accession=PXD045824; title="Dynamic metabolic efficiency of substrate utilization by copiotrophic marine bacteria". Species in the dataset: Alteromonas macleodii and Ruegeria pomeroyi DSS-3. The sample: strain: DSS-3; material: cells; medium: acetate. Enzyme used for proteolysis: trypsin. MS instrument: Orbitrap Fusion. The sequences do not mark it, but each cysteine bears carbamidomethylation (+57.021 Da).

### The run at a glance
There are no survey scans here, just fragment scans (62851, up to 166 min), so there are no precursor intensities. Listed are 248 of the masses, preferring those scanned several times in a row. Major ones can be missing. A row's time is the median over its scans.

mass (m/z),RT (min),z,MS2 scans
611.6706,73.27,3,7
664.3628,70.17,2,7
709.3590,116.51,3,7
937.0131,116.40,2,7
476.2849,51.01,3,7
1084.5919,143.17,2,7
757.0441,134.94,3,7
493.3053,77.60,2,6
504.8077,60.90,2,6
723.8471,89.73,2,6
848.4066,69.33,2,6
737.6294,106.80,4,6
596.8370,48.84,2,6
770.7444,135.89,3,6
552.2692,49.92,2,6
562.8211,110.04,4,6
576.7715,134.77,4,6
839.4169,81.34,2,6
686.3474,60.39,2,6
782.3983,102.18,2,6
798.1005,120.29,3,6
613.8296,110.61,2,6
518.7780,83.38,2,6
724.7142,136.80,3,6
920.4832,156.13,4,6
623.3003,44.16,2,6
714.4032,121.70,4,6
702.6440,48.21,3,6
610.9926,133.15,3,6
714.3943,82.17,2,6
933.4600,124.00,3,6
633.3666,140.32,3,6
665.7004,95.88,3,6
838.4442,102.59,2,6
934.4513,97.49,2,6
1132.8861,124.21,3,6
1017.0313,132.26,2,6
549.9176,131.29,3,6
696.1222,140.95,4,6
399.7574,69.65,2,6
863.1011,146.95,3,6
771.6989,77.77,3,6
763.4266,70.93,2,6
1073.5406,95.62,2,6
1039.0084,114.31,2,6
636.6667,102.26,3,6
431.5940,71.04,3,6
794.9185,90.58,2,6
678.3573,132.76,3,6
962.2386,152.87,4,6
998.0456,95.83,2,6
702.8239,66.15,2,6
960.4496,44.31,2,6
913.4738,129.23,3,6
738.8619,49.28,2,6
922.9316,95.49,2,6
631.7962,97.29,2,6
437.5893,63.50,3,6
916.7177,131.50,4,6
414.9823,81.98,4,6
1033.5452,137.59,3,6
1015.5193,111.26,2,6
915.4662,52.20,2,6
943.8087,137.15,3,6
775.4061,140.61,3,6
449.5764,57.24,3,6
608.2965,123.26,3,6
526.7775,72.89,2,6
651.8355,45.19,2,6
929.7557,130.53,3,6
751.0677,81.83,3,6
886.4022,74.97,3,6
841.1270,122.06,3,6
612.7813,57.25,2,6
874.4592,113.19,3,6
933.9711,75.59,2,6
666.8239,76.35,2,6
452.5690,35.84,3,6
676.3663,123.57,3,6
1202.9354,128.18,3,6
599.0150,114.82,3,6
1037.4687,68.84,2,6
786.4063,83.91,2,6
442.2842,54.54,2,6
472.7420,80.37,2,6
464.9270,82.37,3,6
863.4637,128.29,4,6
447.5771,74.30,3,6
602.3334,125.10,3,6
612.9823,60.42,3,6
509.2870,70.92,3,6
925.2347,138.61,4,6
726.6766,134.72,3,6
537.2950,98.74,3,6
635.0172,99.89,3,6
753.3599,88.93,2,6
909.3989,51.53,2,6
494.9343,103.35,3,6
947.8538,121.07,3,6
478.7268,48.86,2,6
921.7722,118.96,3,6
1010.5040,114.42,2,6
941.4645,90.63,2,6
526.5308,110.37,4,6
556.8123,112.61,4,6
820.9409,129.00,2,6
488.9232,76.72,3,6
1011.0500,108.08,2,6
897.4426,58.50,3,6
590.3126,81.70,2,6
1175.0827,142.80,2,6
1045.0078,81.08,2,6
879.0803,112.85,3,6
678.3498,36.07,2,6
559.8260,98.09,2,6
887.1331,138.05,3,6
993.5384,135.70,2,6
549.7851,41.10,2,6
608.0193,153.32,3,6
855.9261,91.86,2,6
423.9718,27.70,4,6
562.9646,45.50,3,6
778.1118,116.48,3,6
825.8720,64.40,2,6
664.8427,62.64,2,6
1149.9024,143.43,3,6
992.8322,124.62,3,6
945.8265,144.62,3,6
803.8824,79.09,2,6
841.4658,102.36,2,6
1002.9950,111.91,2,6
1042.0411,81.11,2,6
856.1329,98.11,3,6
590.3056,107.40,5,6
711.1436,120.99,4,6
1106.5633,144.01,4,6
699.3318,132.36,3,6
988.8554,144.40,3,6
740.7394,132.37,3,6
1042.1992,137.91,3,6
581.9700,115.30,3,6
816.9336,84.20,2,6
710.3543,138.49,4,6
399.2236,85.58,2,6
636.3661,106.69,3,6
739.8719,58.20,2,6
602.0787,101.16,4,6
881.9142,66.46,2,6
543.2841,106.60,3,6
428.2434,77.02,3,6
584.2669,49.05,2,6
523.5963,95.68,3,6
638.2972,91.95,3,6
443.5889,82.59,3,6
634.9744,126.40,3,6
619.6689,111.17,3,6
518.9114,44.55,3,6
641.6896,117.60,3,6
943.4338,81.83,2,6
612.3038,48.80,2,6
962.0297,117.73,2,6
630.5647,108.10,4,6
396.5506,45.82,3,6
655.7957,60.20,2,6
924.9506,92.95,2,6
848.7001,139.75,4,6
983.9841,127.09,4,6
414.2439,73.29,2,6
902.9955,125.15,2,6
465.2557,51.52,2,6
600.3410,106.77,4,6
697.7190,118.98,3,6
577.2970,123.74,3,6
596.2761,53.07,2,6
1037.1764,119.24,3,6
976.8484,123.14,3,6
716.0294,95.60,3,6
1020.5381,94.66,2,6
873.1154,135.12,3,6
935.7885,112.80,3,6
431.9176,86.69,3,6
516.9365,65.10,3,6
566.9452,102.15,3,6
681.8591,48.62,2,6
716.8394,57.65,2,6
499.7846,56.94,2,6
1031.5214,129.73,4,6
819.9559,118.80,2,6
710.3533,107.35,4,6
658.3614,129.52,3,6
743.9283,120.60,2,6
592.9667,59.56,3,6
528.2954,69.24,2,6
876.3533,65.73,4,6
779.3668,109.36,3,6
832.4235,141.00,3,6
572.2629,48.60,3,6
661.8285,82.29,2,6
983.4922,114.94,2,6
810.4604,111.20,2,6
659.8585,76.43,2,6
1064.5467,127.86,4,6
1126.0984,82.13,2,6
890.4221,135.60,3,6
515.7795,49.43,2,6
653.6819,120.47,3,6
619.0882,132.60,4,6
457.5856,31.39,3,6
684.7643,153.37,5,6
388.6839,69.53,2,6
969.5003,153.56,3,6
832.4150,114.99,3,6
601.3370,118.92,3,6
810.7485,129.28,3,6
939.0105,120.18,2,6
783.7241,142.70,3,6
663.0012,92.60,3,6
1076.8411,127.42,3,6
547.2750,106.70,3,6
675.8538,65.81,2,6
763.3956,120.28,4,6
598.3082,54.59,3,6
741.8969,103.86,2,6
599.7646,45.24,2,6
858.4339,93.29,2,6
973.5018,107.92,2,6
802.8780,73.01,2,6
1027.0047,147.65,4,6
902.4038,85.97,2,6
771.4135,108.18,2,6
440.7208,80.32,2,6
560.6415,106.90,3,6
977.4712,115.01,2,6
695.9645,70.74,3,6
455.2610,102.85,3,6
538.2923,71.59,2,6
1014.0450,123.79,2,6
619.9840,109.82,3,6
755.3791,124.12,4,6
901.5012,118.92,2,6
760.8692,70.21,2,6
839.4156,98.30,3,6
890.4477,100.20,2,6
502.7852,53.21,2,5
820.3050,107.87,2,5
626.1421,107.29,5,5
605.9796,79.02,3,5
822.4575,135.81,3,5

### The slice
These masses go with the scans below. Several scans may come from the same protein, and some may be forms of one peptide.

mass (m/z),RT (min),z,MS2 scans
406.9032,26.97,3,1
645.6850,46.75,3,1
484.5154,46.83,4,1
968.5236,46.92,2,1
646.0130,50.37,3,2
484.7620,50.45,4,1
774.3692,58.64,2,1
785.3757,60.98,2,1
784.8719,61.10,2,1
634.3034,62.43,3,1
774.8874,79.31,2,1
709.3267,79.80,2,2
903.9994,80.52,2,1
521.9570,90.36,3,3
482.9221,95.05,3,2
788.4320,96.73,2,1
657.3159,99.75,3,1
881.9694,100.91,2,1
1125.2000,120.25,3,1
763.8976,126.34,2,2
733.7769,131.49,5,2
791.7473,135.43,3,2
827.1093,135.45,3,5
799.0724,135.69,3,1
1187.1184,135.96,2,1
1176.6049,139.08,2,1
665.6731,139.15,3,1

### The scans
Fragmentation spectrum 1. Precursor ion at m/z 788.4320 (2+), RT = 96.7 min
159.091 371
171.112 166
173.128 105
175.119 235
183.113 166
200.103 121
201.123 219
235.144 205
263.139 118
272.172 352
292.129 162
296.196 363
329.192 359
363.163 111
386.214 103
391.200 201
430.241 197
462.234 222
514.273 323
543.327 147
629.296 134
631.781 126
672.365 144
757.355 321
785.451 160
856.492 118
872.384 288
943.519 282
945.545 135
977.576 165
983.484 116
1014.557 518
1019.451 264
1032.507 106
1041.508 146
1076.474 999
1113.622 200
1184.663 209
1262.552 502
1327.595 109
Peaks accounted for:
mz,ion
175.119,y1 +R
329.192,y3 +PG
430.241,y4 +T
543.327,y5 +L
672.365,y6 +E
785.451,y7 +L
856.492,y8 +A
943.519,y9 +S
1014.557,y10 +A
1113.622,y11 +V
1184.663,y12 +A
263.139,b2 +VY
391.200,b3 +Q
462.234,b4 +A
235.144,a2
Peptide matches: {"VYQAVASALELTPGR selected as M+1": "secure"}
Protein: Kynureninase (kynU, Q5LPM4)

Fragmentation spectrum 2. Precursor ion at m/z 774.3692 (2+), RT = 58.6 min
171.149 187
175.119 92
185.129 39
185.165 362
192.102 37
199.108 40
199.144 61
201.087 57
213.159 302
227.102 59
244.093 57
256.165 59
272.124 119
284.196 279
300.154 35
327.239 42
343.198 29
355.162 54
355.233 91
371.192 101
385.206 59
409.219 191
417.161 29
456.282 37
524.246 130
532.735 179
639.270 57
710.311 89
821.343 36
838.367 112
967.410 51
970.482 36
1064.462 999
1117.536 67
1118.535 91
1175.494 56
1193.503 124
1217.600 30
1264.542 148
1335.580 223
Peaks accounted for:
mz,ion
175.119,y1 +R
409.219,y3 +AY
524.246,y4 +D
639.270,y5 +D
710.311,y6 +A
838.367,y7 +Q
967.410,y8 +E
1064.462,y9 +P
532.735,y9++
1193.503,y10 +E
1264.542,y11 +A
1335.580,y12 +A
213.159,b2 +VI
284.196,b3 +A
355.233,b4 +A
821.343,y7-NH3
1175.494,y10-H2O
185.165,a2
327.239,a4
185.129,internal IA
199.108,internal EP-CO
201.087,internal AE
227.102,internal EP
256.165,internal IAA
272.124,internal AAE
355.162,internal PEQ
385.206,internal IAAE
Peptide matches: {"VIAAEPEQADDAYR": "secure"}
Protein: Pyridoxal-phosphate dependent enzyme (SPOA0145, Q5LL82)

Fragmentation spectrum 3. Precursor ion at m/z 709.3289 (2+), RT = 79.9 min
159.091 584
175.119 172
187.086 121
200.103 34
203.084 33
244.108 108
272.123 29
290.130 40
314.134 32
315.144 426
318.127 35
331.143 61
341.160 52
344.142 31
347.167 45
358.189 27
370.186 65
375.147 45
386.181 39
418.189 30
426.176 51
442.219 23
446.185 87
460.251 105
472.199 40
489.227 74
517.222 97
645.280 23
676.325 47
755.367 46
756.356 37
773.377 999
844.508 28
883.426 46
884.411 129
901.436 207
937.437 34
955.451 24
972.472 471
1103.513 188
Peaks accounted for:
mz,ion
175.119,y1 +R
347.167,y3 +GD
460.251,y4 +L
676.325,y6 +SE
773.377,y7 +P
901.436,y8 +Q
972.472,y9 +A
1103.513,y10 +M
315.144,b3 +AGW
446.185,b4 +M
517.222,b5 +A
645.280,b6 +Q
755.367,y7-H2O
756.356,y7-NH3
883.426,y8-H2O
884.411,y8-NH3
442.219,y8-H2O++
955.451,y9-NH3
418.189,a4
489.227,a5
200.103,internal AQ
203.084,internal MA
244.108,internal GW
290.130,internal WM-CO
314.134,internal PSE
318.127,internal WM
331.143,internal MAQ
375.147,internal GWM
159.091,immonium W
Peptide matches: {"AGWMAQPSELGDR": "secure"}
Protein: Kynureninase (kynU, Q5LPM4)

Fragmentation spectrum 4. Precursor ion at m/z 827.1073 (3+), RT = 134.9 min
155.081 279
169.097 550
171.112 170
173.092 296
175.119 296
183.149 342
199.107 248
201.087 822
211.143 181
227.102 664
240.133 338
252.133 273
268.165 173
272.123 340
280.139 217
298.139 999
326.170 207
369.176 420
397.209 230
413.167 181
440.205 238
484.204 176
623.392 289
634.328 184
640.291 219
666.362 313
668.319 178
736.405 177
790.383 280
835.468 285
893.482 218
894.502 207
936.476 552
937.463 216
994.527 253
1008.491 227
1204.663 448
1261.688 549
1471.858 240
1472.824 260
Peaks accounted for:
mz,ion
175.119,y1 +R
666.362,y6
893.482,y8 +NI
994.527,y9 +T
1204.663,y11 +PL
1261.688,y12 +G
280.139,b3 +AHA
634.328,b7
1008.491,b10 +TLC
268.165,internal PLG
Peptide matches: {"AHAPGTVTLCPLGPLTNIATAFTR": "probable"}
Protein: Inosine-uridine preferring nucleoside hydrolase (iunH, Q5LQL8)

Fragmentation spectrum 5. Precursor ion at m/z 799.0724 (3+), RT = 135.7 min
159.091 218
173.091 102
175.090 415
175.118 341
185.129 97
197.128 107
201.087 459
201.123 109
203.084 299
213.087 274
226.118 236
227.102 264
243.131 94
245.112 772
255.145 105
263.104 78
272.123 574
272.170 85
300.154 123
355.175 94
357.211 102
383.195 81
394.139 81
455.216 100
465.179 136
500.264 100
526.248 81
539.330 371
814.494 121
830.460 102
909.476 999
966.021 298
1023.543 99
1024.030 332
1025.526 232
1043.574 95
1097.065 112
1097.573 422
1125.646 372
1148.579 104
Peaks accounted for:
mz,ion
175.118,y1 +R
272.170,y2 +P
539.330,y5 +GPL
909.476,y17++
966.021,y18++ +L
1097.065,y20++ +FD
203.084,b2 +AM
465.179,b4 +FD
255.145,y2-NH3
175.090,a2
394.139,internal MFD
Peptide matches: {"AMFDLPQGVLYLDGNSLGPLPR + a sodium ion in place of a proton (+21.982 Da) (site open)": "uncertain"}
Protein: Kynureninase (kynU, Q5LPM4), if the peptide is right

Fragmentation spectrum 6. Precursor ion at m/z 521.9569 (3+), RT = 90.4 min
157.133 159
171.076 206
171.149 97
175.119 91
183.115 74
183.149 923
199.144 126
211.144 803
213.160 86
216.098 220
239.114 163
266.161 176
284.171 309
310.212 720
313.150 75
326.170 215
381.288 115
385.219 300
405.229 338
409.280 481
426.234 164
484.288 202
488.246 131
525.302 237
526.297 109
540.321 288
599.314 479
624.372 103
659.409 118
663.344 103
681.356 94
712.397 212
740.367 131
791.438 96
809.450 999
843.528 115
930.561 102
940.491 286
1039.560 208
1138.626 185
Peaks accounted for:
mz,ion
284.171,y2 +HK
385.219,y3 +T
484.288,y4 +V
599.314,y5 +D
712.397,y6 +L
809.450,y7 +P
405.229,y7++
940.491,y8 +M
1039.560,y9 +V
1138.626,y10 +V
216.098,b3 +SGA
313.150,b4 +P
426.234,b5 +I
525.302,b6 +V
624.372,b7 +V
266.161,y2-H2O
791.438,y7-H2O
171.149,internal VV-CO
183.149,internal PI-CO
199.144,internal VV
211.144,internal PI
213.160,internal IV
239.114,internal TH
310.212,internal PIV
326.170,internal PLD
409.280,internal PIVV
540.321,internal PIVVM
663.344,internal PLDVTH
Peptide matches: {"SGAPIVVMPLDVTHK": "secure"}
Protein: Inosine-uridine preferring nucleoside hydrolase (iunH, Q5LQL8)

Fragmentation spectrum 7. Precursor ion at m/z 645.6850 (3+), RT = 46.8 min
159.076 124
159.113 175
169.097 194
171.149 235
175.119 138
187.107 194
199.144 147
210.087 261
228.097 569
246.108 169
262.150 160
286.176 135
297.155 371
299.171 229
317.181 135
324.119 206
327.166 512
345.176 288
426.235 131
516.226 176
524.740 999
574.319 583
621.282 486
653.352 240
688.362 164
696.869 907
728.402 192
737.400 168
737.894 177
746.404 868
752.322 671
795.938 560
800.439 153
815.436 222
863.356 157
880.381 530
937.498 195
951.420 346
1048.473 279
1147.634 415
Peaks accounted for:
mz,ion
800.439,y7
937.498,y8 +H
1147.634,y10 +PI
574.319,y10++
653.352,y12++ +GT
696.869,y13++ +S
746.404,y14++ +V
795.938,y15++ +V
159.076,b2 +AS
246.108,b3 +S
345.176,b4 +V
688.362,y13-NH3++
737.400,y14-H2O++
737.894,y14-NH3++
228.097,b3-H2O
327.166,b4-H2O
426.235,b5-H2O
317.181,a4
159.113,internal SV-CO
169.097,internal SV-H2O
171.149,internal VV-CO
187.107,internal SV
199.144,internal VV
286.176,internal SVV
Peptide matches: {"ASSVVVSGTPIHRPNGQTK": "secure"}
Protein: fumarylacetoacetase (hmgB, Q5LVL5)

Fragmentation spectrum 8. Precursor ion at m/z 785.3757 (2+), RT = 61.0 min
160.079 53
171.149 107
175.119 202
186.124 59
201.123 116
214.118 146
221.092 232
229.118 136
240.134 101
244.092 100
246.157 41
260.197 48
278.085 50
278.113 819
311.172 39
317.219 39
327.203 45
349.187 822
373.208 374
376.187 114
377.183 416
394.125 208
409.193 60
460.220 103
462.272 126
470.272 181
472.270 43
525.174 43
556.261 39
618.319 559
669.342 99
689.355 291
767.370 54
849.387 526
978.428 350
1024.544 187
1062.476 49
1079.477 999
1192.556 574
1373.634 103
Peaks accounted for:
mz,ion
175.119,y1 +R
246.157,y2 +A
618.319,y6
689.355,y7 +A
849.387,y8 +C
978.428,y9 +E
1079.477,y10 +T
1192.556,y11 +I
221.092,b2 +YG
278.113,b3 +G
377.183,b4 +V
349.187,a4
214.118,internal GGV
327.203,internal GGVI
Peptide matches: {"YGGVITECAPSTSAR selected as M+1": "secure"}
Protein: Pyridoxal-phosphate dependent enzyme (SPOA0145, Q5LL82)

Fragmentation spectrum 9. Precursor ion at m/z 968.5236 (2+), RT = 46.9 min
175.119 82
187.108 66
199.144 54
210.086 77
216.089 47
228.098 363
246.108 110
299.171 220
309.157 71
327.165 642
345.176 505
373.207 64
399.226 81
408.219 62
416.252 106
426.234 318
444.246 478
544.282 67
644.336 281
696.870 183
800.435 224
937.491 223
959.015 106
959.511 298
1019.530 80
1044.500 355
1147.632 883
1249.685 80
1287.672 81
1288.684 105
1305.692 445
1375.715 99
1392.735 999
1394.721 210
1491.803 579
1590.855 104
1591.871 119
Peaks accounted for:
mz,ion
644.336,y6
800.435,y7 +R
937.491,y8 +H
1147.632,y10 +PI
1305.692,y12 +GT
1392.735,y13 +S
696.870,y13++
1491.803,y14 +V
1590.855,y15 +V
246.108,b3 +ASS
345.176,b4 +V
444.246,b5 +V
1288.684,y12-NH3
1375.715,y13-NH3
228.098,b3-H2O
327.165,b4-H2O
426.234,b5-H2O
416.252,a5
959.015,p-H2O++
959.511,p-NH3++
187.108,internal SV
199.144,internal VV
373.207,internal SSVV
1591.871,y15 iso1
Peptide matches: {"ASSVVVSGTPIHRPNGQTK selected as M+1": "secure"}
Protein: fumarylacetoacetase (hmgB, Q5LVL5)

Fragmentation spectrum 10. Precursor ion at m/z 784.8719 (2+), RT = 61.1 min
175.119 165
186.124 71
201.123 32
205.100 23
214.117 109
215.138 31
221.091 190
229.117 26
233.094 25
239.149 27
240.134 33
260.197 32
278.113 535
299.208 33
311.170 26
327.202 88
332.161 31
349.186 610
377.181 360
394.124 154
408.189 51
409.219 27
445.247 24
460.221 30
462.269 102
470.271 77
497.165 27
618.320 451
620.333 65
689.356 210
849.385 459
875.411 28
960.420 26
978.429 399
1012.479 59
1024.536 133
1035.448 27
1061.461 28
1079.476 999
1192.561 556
Peaks accounted for:
mz,ion
175.119,y1 +R
618.320,y6
689.356,y7 +A
849.385,y8 +C
978.429,y9 +E
1079.476,y10 +T
1192.561,y11 +I
221.091,b2 +YG
278.113,b3 +G
377.181,b4 +V
960.420,y9-H2O
1061.461,y10-H2O
349.186,a4
214.117,internal GGV
215.138,internal IT
327.202,internal GGVI
Peptide matches: {"YGGVITECAPSTSAR": "secure"}
Protein: Pyridoxal-phosphate dependent enzyme (SPOA0145, Q5LL82)

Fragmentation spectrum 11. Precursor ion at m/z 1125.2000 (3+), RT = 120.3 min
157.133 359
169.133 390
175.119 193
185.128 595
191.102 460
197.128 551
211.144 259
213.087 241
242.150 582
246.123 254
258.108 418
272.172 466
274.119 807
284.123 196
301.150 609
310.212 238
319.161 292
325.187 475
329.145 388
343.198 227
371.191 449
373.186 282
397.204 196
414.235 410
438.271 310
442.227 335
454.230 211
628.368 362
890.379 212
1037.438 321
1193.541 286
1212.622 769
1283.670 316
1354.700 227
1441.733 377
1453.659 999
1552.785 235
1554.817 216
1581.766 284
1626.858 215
Peaks accounted for:
mz,ion
175.119,y1 +R
272.172,y2 +P
890.379,y8
1193.541,y11 +GVF
1453.659,y13 +PY
274.119,b2 +SW
373.186,b3 +V
246.123,a2
325.187,internal PLN
Peptide matches: {"SWVASANSANHPFPLNNLPYGVFSTGEDEPR": "probable"}
Protein: fumarylacetoacetase (hmgB, Q5LVL5)

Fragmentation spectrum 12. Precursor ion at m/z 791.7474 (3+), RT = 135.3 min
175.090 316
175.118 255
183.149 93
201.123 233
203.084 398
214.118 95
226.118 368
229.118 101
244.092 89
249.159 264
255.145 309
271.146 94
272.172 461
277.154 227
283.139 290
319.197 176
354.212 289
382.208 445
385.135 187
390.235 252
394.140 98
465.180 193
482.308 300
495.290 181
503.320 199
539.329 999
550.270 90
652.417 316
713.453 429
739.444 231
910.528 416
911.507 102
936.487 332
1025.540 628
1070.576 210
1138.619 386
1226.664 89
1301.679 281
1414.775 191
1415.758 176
Peaks accounted for:
mz,ion
175.118,y1 +R
272.172,y2 +P
482.308,y4 +PL
539.329,y5 +G
652.417,y6 +L
739.444,y7 +S
1025.540,y10 +DGN
1138.619,y11 +L
1301.679,y12 +Y
1414.775,y13 +L
203.084,b2 +AM
465.180,b4 +FD
255.145,y2-NH3
175.090,a2
201.123,internal SL
226.118,internal PQ
229.118,internal DL
249.159,internal LY-CO
277.154,internal LY
283.139,internal PQG
382.208,internal PQGV
394.140,internal MFD
495.290,internal PQGVL
Peptide matches: {"AMFDLPQGVLYLDGNSLGPLPR": "secure"}
Protein: Kynureninase (kynU, Q5LPM4)

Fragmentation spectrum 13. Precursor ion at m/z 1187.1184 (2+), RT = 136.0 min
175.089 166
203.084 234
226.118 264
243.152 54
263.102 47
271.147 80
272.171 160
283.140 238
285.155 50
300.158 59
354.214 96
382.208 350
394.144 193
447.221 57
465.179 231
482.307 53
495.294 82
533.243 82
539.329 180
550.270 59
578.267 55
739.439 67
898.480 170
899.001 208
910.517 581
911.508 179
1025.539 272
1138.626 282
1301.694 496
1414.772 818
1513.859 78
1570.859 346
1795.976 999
Same neutral mass as scan 12, at another charge. Recurring here: scan 12's y2, y4, y5, y7, y10, y11, y12 and y13.
Peaks accounted for:
mz,ion
272.171,y2 +PR
482.307,y4 +PL
539.329,y5 +G
739.439,y7 +SL
910.517,y9 +GN
1025.539,y10 +D
1138.626,y11 +L
1301.694,y12 +Y
1414.772,y13 +L
1513.859,y14 +V
1570.859,y15 +G
1795.976,y17 +PQ
898.480,y17++
203.084,b2 +AM
465.179,b4 +FD
578.267,b5 +L
175.089,a2
550.270,a5
226.118,internal PQ
263.102,internal FD
283.140,internal PQG
285.155,internal QGV
382.208,internal PQGV
394.144,internal MFD
495.294,internal PQGVL
Peptide matches: {"AMFDLPQGVLYLDGNSLGPLPR": "secure"}
Protein: Kynureninase (kynU, Q5LPM4)

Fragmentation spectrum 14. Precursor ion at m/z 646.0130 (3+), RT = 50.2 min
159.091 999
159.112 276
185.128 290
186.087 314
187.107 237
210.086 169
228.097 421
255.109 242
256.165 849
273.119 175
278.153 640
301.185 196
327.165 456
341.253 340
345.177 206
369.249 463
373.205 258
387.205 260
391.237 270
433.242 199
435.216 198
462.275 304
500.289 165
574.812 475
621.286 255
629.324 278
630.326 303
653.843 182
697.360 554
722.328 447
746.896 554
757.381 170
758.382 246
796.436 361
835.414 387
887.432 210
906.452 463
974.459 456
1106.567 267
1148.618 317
Compared with scan 7, the neutral mass is about 0.98 Da heavier. Shared peaks include that scan's b4. Moved by the same mass, divided by the ion's charge: scan 7's y10 to 1148.618, y10++ to 574.812, y12++ to 653.843, y13++ to 697.360, y14++ to 746.896.
Peaks accounted for:
mz,ion
433.242,y4
1148.618,y10
574.812,y10++
653.843,y12++ +GT
697.360,y13++ +S
746.896,y14++ +V
796.436,y15++ +V
345.177,b4
228.097,b3-H2O
327.165,b4-H2O
373.205,internal SSVV
Peptide matches: {"ASSVVVSGTPIHRPN(deam)GQTK": "favoured"}
Protein: fumarylacetoacetase (hmgB, Q5LVL5), if the peptide is right

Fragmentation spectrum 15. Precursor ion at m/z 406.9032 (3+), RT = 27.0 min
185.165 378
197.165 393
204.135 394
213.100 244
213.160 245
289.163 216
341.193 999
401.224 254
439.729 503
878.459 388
Peaks accounted for:
mz,ion
204.135,y2 +GK
341.193,y3 +H
289.163,y5++ +HV
878.459,y8 +TAE
439.729,y8++
401.224,p-NH3+++
185.165,internal LV-CO
213.160,internal LV
Peptide matches: {"KLVTAEHVHGK": "probable"}
Protein: Inosine-uridine preferring nucleoside hydrolase (iunH, Q5LQL8)

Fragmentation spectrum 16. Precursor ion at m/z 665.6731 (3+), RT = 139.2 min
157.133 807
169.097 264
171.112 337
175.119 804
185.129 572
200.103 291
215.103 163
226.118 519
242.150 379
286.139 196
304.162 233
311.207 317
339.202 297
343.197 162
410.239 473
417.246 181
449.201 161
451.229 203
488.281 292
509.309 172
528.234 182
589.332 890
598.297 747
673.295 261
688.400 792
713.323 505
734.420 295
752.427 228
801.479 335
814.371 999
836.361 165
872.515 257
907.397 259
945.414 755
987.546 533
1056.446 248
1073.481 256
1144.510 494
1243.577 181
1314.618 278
Peaks accounted for:
mz,ion
175.119,y1 +R
304.162,y2 +E
451.229,y3 +F
226.118,y3++
598.297,y4 +F
713.323,y5 +D
814.371,y6 +T
945.414,y7 +M
1073.481,y8 +Q
1144.510,y9 +A
1243.577,y10 +V
1314.618,y11 +A
185.129,b2 +AL
242.150,b3 +G
343.197,b4 +T
752.427,b9
1056.446,y8-NH3
528.234,y8-H2O++
734.420,b9-H2O
157.133,a2
169.097,internal PA
171.112,internal LG
200.103,internal AQ
339.202,internal PAGI
410.239,internal PAGIA
509.309,internal PAGIAV
Peptide matches: {"ALGTPAGIAVAQMTDFFER": "secure"}
Protein: Inosine-uridine preferring nucleoside hydrolase (iunH, Q5LQL8)
Probably co-isolated: VGCAADVYAVDALVTAIER (3+, m/z 665.01): y3 417.246, y4 488.281, y5 589.332, b7 673.295, y6 688.400, y7 801.479, b8 836.361, y8 872.515, b9 907.397, y9 987.546

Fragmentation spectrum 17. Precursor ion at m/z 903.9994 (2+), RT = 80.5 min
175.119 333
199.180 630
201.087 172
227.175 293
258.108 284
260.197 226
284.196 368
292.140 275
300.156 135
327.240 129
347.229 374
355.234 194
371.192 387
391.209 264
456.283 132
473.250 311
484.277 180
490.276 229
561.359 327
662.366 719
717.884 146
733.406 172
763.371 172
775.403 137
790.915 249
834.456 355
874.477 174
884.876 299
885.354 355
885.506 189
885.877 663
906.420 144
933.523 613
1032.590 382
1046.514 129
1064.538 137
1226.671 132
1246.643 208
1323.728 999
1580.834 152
Peaks accounted for:
mz,ion
260.197,y2 +IK
347.229,y3 +S
561.359,y5 +TL
733.406,y7 +GD
834.456,y8 +T
933.523,y9 +V
1032.590,y10 +V
1226.671,y12 +GH
1323.728,y13 +P
662.366,y13++
1580.834,y16 +GAE
790.915,y16++
227.175,b2 +LI
284.196,b3 +G
355.234,b4 +A
484.277,b5 +E
775.403,b8 +PGH
874.477,b9 +V
1246.643,b13
717.884,y14-H2O++
199.180,a2
327.240,a4
456.283,a5
201.087,internal AE
258.108,internal GAE
292.140,internal PGH
371.192,internal IGAE
391.209,internal PGHV
490.276,internal PGHVV
Peptide matches: {"LIGAEPGHVVTGDTLSIK": "secure"}
Protein: Kynureninase (kynU, Q5LPM4)

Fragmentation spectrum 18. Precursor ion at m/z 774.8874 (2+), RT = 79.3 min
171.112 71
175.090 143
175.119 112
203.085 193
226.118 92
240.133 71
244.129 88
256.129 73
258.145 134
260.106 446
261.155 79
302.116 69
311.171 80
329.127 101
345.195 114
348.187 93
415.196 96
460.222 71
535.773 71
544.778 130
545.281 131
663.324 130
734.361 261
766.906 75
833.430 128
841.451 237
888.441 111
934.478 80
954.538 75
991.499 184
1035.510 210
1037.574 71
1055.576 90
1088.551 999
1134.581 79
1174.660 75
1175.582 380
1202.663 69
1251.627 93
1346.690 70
Peaks accounted for:
mz,ion
175.119,y1 +R
663.324,y5
734.361,y6 +A
833.430,y7 +V
934.478,y8 +T
991.499,y9 +G
1088.551,y10 +P
544.778,y10++
1175.582,y11 +S
203.085,b2 +AM
260.106,b3 +G
460.222,b5 +LS
535.773,y10-H2O++
175.090,a2
171.112,internal GL
240.133,internal GLS-H2O
256.129,internal PGT
258.145,internal GLS
545.281,y10++ iso1
Peptide matches: {"AMGLSPGTVATQMQR selected as M+1": "probable"}
Protein: 20-beta-hydroxysteroid dehydrogenase, putative (SPO3440, Q5LMX2)

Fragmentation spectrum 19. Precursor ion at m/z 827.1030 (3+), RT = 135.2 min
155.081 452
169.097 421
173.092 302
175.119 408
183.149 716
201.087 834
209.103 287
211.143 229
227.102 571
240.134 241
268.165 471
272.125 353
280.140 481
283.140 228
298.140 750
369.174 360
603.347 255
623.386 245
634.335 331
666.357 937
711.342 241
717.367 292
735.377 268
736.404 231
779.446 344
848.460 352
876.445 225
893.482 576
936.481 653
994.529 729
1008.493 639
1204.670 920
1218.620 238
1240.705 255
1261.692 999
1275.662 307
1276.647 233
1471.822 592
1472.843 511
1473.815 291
Same precursor as scan 4 and at about the same time. Shared peaks include scan 4's b7, b10, y1, y6, y8, y9, y11 and y12.
Peaks accounted for:
mz,ion
175.119,y1 +R
666.357,y6
779.446,y7 +I
893.482,y8 +N
994.529,y9 +T
1204.670,y11 +PL
1261.692,y12 +G
1471.822,y14 +PL
209.103,b2 +AH
280.140,b3 +A
634.335,b7
735.377,b8 +T
848.460,b9 +L
1008.493,b10 +C
1218.620,b12 +PL
1275.662,b13 +G
717.367,b8-H2O
155.081,internal PG
169.097,internal AP
173.092,internal AT
183.149,internal PL-CO
211.143,internal PL
268.165,internal PLG
Peptide matches: {"AHAPGTVTLCPLGPLTNIATAFTR": "probable"}
Protein: Inosine-uridine preferring nucleoside hydrolase (iunH, Q5LQL8)

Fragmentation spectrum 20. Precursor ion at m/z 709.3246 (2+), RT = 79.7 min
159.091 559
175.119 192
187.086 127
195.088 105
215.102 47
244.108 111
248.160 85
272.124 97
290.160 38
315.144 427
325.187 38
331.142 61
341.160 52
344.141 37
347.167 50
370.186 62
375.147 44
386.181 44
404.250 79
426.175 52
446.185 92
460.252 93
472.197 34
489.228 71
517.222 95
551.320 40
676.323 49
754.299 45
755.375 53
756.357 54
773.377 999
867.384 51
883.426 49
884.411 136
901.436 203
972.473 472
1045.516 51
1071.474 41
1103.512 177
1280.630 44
The same precursor as scan 3 and at about the same time. The peaks in common include that scan's y1, y3, y4, y6, y7, y8, y9 and y10.
Peaks accounted for:
mz,ion
175.119,y1 +R
347.167,y3 +GD
460.252,y4 +L
676.323,y6 +SE
773.377,y7 +P
901.436,y8 +Q
972.473,y9 +A
1103.512,y10 +M
315.144,b3 +AGW
446.185,b4 +M
517.222,b5 +A
756.357,y7-NH3
883.426,y8-H2O
884.411,y8-NH3
489.228,a5
244.108,internal GW
331.142,internal MAQ
375.147,internal GWM
159.091,immonium W
Peptide matches: {"AGWMAQPSELGDR": "probable"}
Protein: Kynureninase (kynU, Q5LPM4)
Probably co-isolated: HGLSDDEIFGVTK (2+, m/z 709.35): b2 195.088, y2 248.160, y4 404.250, y5 551.320, b7 754.299, b8 867.384, b10 1071.474, y12 1280.630

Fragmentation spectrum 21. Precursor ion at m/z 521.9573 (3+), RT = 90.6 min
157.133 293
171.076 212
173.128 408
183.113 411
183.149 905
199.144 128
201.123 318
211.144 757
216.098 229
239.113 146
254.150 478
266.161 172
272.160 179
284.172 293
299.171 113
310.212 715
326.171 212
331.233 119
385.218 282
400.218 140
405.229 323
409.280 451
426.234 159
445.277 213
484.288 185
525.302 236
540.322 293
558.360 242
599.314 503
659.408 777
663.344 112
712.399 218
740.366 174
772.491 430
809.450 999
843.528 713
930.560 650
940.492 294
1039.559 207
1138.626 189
The same precursor as scan 6 and at about the same time. Shared peaks include that scan's y4, y5, y6, y7, y7++, y8, y9 and y10.
Peaks accounted for:
mz,ion
284.172,y2 +HK
385.218,y3 +T
484.288,y4 +V
599.314,y5 +D
712.399,y6 +L
809.450,y7 +P
405.229,y7++
940.492,y8 +M
1039.559,y9 +V
1138.626,y10 +V
216.098,b3 +SGA
426.234,b5 +PI
525.302,b6 +V
266.161,y2-H2O
310.212,internal PIV
326.171,internal PLD
409.280,internal PIVV
540.322,internal PIVVM
663.344,internal PLDVTH
Peptide matches: {"SGAPIVVMPLDVTHK": "secure"}
Protein: Inosine-uridine preferring nucleoside hydrolase (iunH, Q5LQL8)

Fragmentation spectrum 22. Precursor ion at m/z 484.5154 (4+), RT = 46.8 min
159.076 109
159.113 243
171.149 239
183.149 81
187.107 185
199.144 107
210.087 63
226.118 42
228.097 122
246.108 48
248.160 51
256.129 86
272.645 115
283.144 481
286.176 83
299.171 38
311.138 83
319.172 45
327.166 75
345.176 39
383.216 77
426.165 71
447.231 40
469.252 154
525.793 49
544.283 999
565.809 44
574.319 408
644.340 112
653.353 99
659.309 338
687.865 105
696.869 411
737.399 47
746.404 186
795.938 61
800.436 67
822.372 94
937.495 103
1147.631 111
The same neutral mass as scan 7, at another charge and at about the same time. Recurring here: scan 7's y7, y8, y10, y10++, y12++, y13++, y14++ and y15++.
Peaks accounted for:
mz,ion
248.160,y2 +TK
644.340,y6
800.436,y7 +R
937.495,y8 +H
469.252,y8++
525.793,y9++ +I
1147.631,y10 +P
574.319,y10++
383.216,y10+++
653.353,y12++ +GT
696.869,y13++ +S
746.404,y14++ +V
795.938,y15++ +V
159.076,b2 +AS
246.108,b3 +S
345.176,b4 +V
565.809,y10-NH3++
687.865,y13-H2O++
737.399,y14-H2O++
228.097,b3-H2O
327.166,b4-H2O
159.113,internal SV-CO
171.149,internal VV-CO
187.107,internal SV
199.144,internal VV
256.129,internal GTP
286.176,internal SVV
Peptide matches: {"ASSVVVSGTPIHRPNGQTK": "secure"}
Protein: fumarylacetoacetase (hmgB, Q5LVL5)

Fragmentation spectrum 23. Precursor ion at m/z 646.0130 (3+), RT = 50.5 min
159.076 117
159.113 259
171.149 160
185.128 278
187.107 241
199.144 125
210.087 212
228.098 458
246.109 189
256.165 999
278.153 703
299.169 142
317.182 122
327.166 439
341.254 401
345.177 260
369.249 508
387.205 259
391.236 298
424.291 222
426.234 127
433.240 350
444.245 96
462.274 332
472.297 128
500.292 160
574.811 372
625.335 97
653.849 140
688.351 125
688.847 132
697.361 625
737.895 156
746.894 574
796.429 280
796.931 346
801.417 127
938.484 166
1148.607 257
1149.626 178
Against scan 7, the neutral mass is about 0.98 Da heavier. The peaks in common include scan 7's b2, b3 and b4. Shifted by that mass, divided by the ion's charge: that scan's y7 to 801.417, y8 to 938.484, y10 to 1148.607, y10++ to 574.811, y12++ to 653.849.
Peaks accounted for:
mz,ion
433.240,y4
801.417,y7 +RPN(deam)
938.484,y8 +H
1148.607,y10 +PI
574.811,y10++
625.335,y11++ +T
653.849,y12++ +G
697.361,y13++ +S
746.894,y14++ +V
796.429,y15++ +V
159.076,b2 +AS
246.109,b3 +S
345.177,b4 +V
444.245,b5 +V
688.351,y13-H2O++
688.847,y13-NH3++
737.895,y14-H2O++
228.098,b3-H2O
327.166,b4-H2O
426.234,b5-H2O
317.182,a4
159.113,internal SV-CO
171.149,internal VV-CO
187.107,internal SV
199.144,internal VV
796.931,y15++ iso1
Peptide matches: {"ASSVVVSGTPIHRPN(deam)GQTK": "probable"}
Protein: fumarylacetoacetase (hmgB, Q5LVL5)

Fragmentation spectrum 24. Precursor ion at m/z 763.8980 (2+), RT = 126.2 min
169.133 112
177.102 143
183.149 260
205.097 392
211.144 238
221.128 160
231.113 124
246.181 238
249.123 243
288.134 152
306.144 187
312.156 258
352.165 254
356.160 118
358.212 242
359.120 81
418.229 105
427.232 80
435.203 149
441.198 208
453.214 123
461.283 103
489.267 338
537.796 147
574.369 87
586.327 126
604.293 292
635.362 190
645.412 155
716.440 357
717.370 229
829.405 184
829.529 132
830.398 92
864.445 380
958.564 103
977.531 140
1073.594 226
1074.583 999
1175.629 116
Peaks accounted for:
mz,ion
246.181,y2 +VK
418.229,y4 +GD
489.267,y5 +A
604.293,y6 +D
717.370,y7 +I
864.445,y8 +F
977.531,y9 +L
1074.583,y10 +P
537.796,y10++
1175.629,y11 +T
205.097,b2 +FG
352.165,b3 +F
453.214,b4 +T
435.203,b4-H2O
177.102,a2
183.149,internal PL-CO
211.144,internal PL
221.128,internal FT-CO
231.113,internal FT-H2O
249.123,internal FT
288.134,internal GFT-H2O
306.144,internal GFT
358.212,internal PLF
359.120,internal DAGD
586.327,internal PLFID
Peptide matches: {"FGFTPLFIDAGDVK": "secure"}
Protein: Kynureninase (kynU, Q5LPM4)

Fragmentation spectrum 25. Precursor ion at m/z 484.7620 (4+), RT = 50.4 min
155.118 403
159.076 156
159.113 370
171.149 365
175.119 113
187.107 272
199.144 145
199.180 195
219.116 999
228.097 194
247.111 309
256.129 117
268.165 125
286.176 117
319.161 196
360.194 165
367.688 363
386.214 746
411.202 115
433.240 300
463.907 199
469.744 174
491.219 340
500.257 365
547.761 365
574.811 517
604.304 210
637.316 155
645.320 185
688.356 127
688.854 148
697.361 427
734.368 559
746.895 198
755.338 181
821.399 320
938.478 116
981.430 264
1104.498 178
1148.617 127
The same neutral mass as scan 23, in a different charge state and at about the same time. Recurring here: that scan's b2, y4, y8, y10, y10++, y13++ and y14++.
Peaks accounted for:
mz,ion
433.240,y4
645.320,y6 +PN(deam)
938.478,y8 +HR
469.744,y8++
1148.617,y10 +PI
574.811,y10++
697.361,y13++ +SGT
746.895,y14++ +V
159.076,b2 +AS
688.356,y13-H2O++
688.854,y13-NH3++
228.097,b3-H2O
256.129,internal GTP
268.165,internal SVV-H2O
286.176,internal SVV
Peptide matches: {"ASSVVVSGTPIHRPN(deam)GQTK": "probable"}
Protein: fumarylacetoacetase (hmgB, Q5LVL5)

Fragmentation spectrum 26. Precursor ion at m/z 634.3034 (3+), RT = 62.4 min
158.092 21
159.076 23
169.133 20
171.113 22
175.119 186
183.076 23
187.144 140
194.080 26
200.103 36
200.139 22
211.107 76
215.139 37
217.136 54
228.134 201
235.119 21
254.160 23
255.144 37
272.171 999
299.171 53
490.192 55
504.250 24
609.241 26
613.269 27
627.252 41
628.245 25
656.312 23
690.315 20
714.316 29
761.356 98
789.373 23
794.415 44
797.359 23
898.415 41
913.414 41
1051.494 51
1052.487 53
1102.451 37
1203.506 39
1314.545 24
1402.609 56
Peaks accounted for:
mz,ion
175.119,y1 +R
272.171,y2 +P
761.356,y6
898.415,y7 +H
228.134,b2 +VQ
299.171,b3 +A
158.092,y1-NH3
254.160,y2-H2O
255.144,y2-NH3
211.107,b2-NH3
200.139,a2
159.076,internal TG
200.103,internal QA
235.119,internal HP
490.192,internal PYND
Peptide matches: {"VQAQTGGDFVHPYNDPR": "probable"}
Protein: Pyridoxal-phosphate dependent enzyme (SPOA0145, Q5LL82)

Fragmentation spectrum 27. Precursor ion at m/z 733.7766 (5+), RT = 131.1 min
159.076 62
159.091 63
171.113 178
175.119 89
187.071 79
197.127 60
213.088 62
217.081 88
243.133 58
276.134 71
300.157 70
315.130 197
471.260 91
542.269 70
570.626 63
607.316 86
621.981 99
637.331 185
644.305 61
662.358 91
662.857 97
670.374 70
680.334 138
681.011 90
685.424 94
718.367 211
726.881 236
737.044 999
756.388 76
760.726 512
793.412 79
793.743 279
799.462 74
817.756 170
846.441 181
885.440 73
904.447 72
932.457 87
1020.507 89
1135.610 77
Peaks accounted for: no assignments
Peptide matches: unassigned

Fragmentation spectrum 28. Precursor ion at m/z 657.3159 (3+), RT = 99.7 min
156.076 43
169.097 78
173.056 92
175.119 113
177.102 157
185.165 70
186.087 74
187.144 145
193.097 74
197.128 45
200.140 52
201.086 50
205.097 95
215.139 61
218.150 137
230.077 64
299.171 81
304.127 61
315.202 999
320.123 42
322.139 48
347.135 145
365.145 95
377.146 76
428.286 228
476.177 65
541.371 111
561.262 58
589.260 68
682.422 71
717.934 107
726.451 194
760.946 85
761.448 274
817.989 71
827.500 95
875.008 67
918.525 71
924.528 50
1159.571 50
Peaks accounted for:
mz,ion
218.150,y2 +AK
315.202,y3 +P
428.286,y4 +L
541.371,y5 +I
726.451,y7 +GQ
827.500,y8 +T
1159.571,y11 +GDC
173.056,b2 +GD
230.077,b3 +G
200.140,y2-H2O
476.177,b5-H2O
589.260,b6-H2O
169.097,internal PA
177.102,internal GF-CO
186.087,internal GQ
187.144,internal TI-CO
197.128,internal TI-H2O
205.097,internal GF
215.139,internal TI
299.171,internal GQI
304.127,internal GYT-H2O
320.123,internal FGD
322.139,internal GYT
377.146,internal GFGD
Peptide matches: {"GDGYTIGFGDCTGQILPAK": "secure"}
Protein: fumarylacetoacetase (hmgB, Q5LVL5)

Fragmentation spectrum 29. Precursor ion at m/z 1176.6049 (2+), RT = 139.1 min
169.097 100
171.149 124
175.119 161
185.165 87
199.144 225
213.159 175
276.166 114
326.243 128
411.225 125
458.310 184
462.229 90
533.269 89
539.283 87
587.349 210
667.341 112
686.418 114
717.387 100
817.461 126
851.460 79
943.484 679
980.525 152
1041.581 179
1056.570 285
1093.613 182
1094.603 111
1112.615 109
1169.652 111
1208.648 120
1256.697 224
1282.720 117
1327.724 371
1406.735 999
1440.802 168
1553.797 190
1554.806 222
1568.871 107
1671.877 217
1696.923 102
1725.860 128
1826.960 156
Peaks accounted for:
mz,ion
175.119,y1 +R
458.310,y4 +GLL
587.349,y5 +E
686.418,y6 +V
817.461,y7 +M
980.525,y8 +Y
1093.613,y9 +L
1406.735,y12 +PTD
1553.797,y13 +F
199.144,b2 +VV
667.341,b7-H2O
171.149,a2
1554.806,y13 iso1
Peptide matches: {"VVLSDNGNFPTDLYMVEGLLR": "probable"}
Protein: Kynureninase (kynU, Q5LPM4)

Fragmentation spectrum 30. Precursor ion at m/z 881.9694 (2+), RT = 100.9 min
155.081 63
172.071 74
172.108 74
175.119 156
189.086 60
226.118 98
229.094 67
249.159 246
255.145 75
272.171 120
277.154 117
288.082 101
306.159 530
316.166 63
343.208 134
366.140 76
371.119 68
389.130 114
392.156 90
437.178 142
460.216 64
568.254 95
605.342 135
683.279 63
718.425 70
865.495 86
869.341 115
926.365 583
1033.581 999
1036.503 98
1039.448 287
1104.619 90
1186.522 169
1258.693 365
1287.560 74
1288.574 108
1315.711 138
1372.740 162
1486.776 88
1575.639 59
Peaks accounted for:
mz,ion
175.119,y1 +R
272.171,y2 +P
343.208,y3 +A
605.342,y5 +YV
718.425,y6 +I
865.495,y7 +F
1033.581,y9 +PA
1104.619,y10 +A
1258.693,y12 +PG
1315.711,y13 +G
1372.740,y14 +G
1486.776,y15 +N
277.154,b2 +YL
255.145,y2-NH3
249.159,a2
155.081,internal GP
172.071,internal NG
226.118,internal PGA
229.094,internal NGG
316.166,internal PAF
Peptide matches: {"YLNGGPGAPAFIYVAPR": "secure"}
Protein: Kynureninase (kynU, Q5LPM4)

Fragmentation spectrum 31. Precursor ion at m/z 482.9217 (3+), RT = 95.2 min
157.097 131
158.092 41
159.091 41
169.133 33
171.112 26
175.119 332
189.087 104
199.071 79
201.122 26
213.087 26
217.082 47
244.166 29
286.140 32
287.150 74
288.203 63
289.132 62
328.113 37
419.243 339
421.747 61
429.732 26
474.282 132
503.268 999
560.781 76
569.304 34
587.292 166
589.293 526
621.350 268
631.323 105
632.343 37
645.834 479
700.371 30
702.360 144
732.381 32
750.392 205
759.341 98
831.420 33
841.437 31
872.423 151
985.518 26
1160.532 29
Peaks accounted for:
mz,ion
175.119,y1 +R
419.243,y3 +IM
631.323,y5 +PD
702.360,y6 +A
429.732,y7++ +R
503.268,y8++ +F
560.781,y9++ +D
645.834,y11++ +IG
157.097,b2 +GV
589.293,b6
158.092,y1-NH3
289.132,y2-NH3
841.437,y7-NH3
171.112,internal IG
213.087,internal PD
286.140,internal IGD
Peptide matches: {"GVIGDFRAPDIMR": "secure"}
Protein: Kynureninase (kynU, Q5LPM4)

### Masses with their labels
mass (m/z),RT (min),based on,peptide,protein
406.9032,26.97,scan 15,KLVTAEHVHGK,iunH
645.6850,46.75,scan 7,ASSVVVSGTPIHRPNGQTK,hmgB
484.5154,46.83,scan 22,ASSVVVSGTPIHRPNGQTK,hmgB
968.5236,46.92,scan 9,ASSVVVSGTPIHRPNGQTK selected as M+1,hmgB
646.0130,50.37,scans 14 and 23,ASSVVVSGTPIHRPN(deam)GQTK,hmgB
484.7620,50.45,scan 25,ASSVVVSGTPIHRPN(deam)GQTK,hmgB
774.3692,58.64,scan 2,VIAAEPEQADDAYR,Pyridoxal-phosphate dependent enzyme (Q5LL82)
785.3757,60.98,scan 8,YGGVITECAPSTSAR selected as M+1,Pyridoxal-phosphate dependent enzyme (Q5LL82)
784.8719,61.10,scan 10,YGGVITECAPSTSAR,Pyridoxal-phosphate dependent enzyme (Q5LL82)
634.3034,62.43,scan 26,VQAQTGGDFVHPYNDPR,Pyridoxal-phosphate dependent enzyme (Q5LL82)
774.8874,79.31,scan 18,AMGLSPGTVATQMQR selected as M+1,"20-beta-hydroxysteroid dehydrogenase, putative (Q5LMX2)"
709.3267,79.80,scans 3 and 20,AGWMAQPSELGDR,kynU
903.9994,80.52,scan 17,LIGAEPGHVVTGDTLSIK,kynU
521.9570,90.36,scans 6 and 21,SGAPIVVMPLDVTHK,iunH
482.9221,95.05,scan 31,GVIGDFRAPDIMR,kynU
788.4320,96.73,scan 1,VYQAVASALELTPGR selected as M+1,kynU
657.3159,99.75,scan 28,GDGYTIGFGDCTGQILPAK,hmgB
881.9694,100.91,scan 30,YLNGGPGAPAFIYVAPR,kynU
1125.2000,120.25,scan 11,SWVASANSANHPFPLNNLPYGVFSTGEDEPR,hmgB
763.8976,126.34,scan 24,FGFTPLFIDAGDVK,kynU
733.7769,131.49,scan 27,unlabelled,-
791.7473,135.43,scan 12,AMFDLPQGVLYLDGNSLGPLPR,kynU
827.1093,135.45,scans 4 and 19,AHAPGTVTLCPLGPLTNIATAFTR,iunH
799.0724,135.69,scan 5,"AMFDLPQGVLYLDGNSLGPLPR, carrying a sodium ion in place of a proton (+21.982 Da) at an undetermined site (only a guess)","kynU, if the peptide is right"
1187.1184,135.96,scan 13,AMFDLPQGVLYLDGNSLGPLPR,kynU
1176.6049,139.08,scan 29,VVLSDNGNFPTDLYMVEGLLR,kynU
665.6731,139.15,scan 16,ALGTPAGIAVAQMTDFFER,iunH

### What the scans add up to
- Scans 1, 3, 12, 13, 17, 20, 24, 29, 30 and 31: 8 peptides of Kynureninase (kynU, Q5LPM4). These scans cover residues 13-34, 59-71, 75-107, 109-129, 215-231 and 348-374 of its 401 residues. Scan 5 may belong here too.
- Scans 2, 8, 10 and 26: 3 peptides of Pyridoxal-phosphate dependent enzyme (SPOA0145, Q5LL82). These scans cover residues 115-129, 136-152 and 200-213 of its 317 residues.
- Scans 4, 6, 15, 16, 19 and 21: 4 peptides of Inosine-uridine preferring nucleoside hydrolase (iunH, Q5LQL8). These scans cover residues 76-86, 116-139, 184-198 and 211-229 of its 313 residues.
- Scans 7, 9, 11, 22, 23, 25 and 28: 3 peptides of fumarylacetoacetase (hmgB, Q5LVL5). These scans cover residues 6-36, 161-179 and 396-414 of its 417 residues. Scan 14 may belong here too.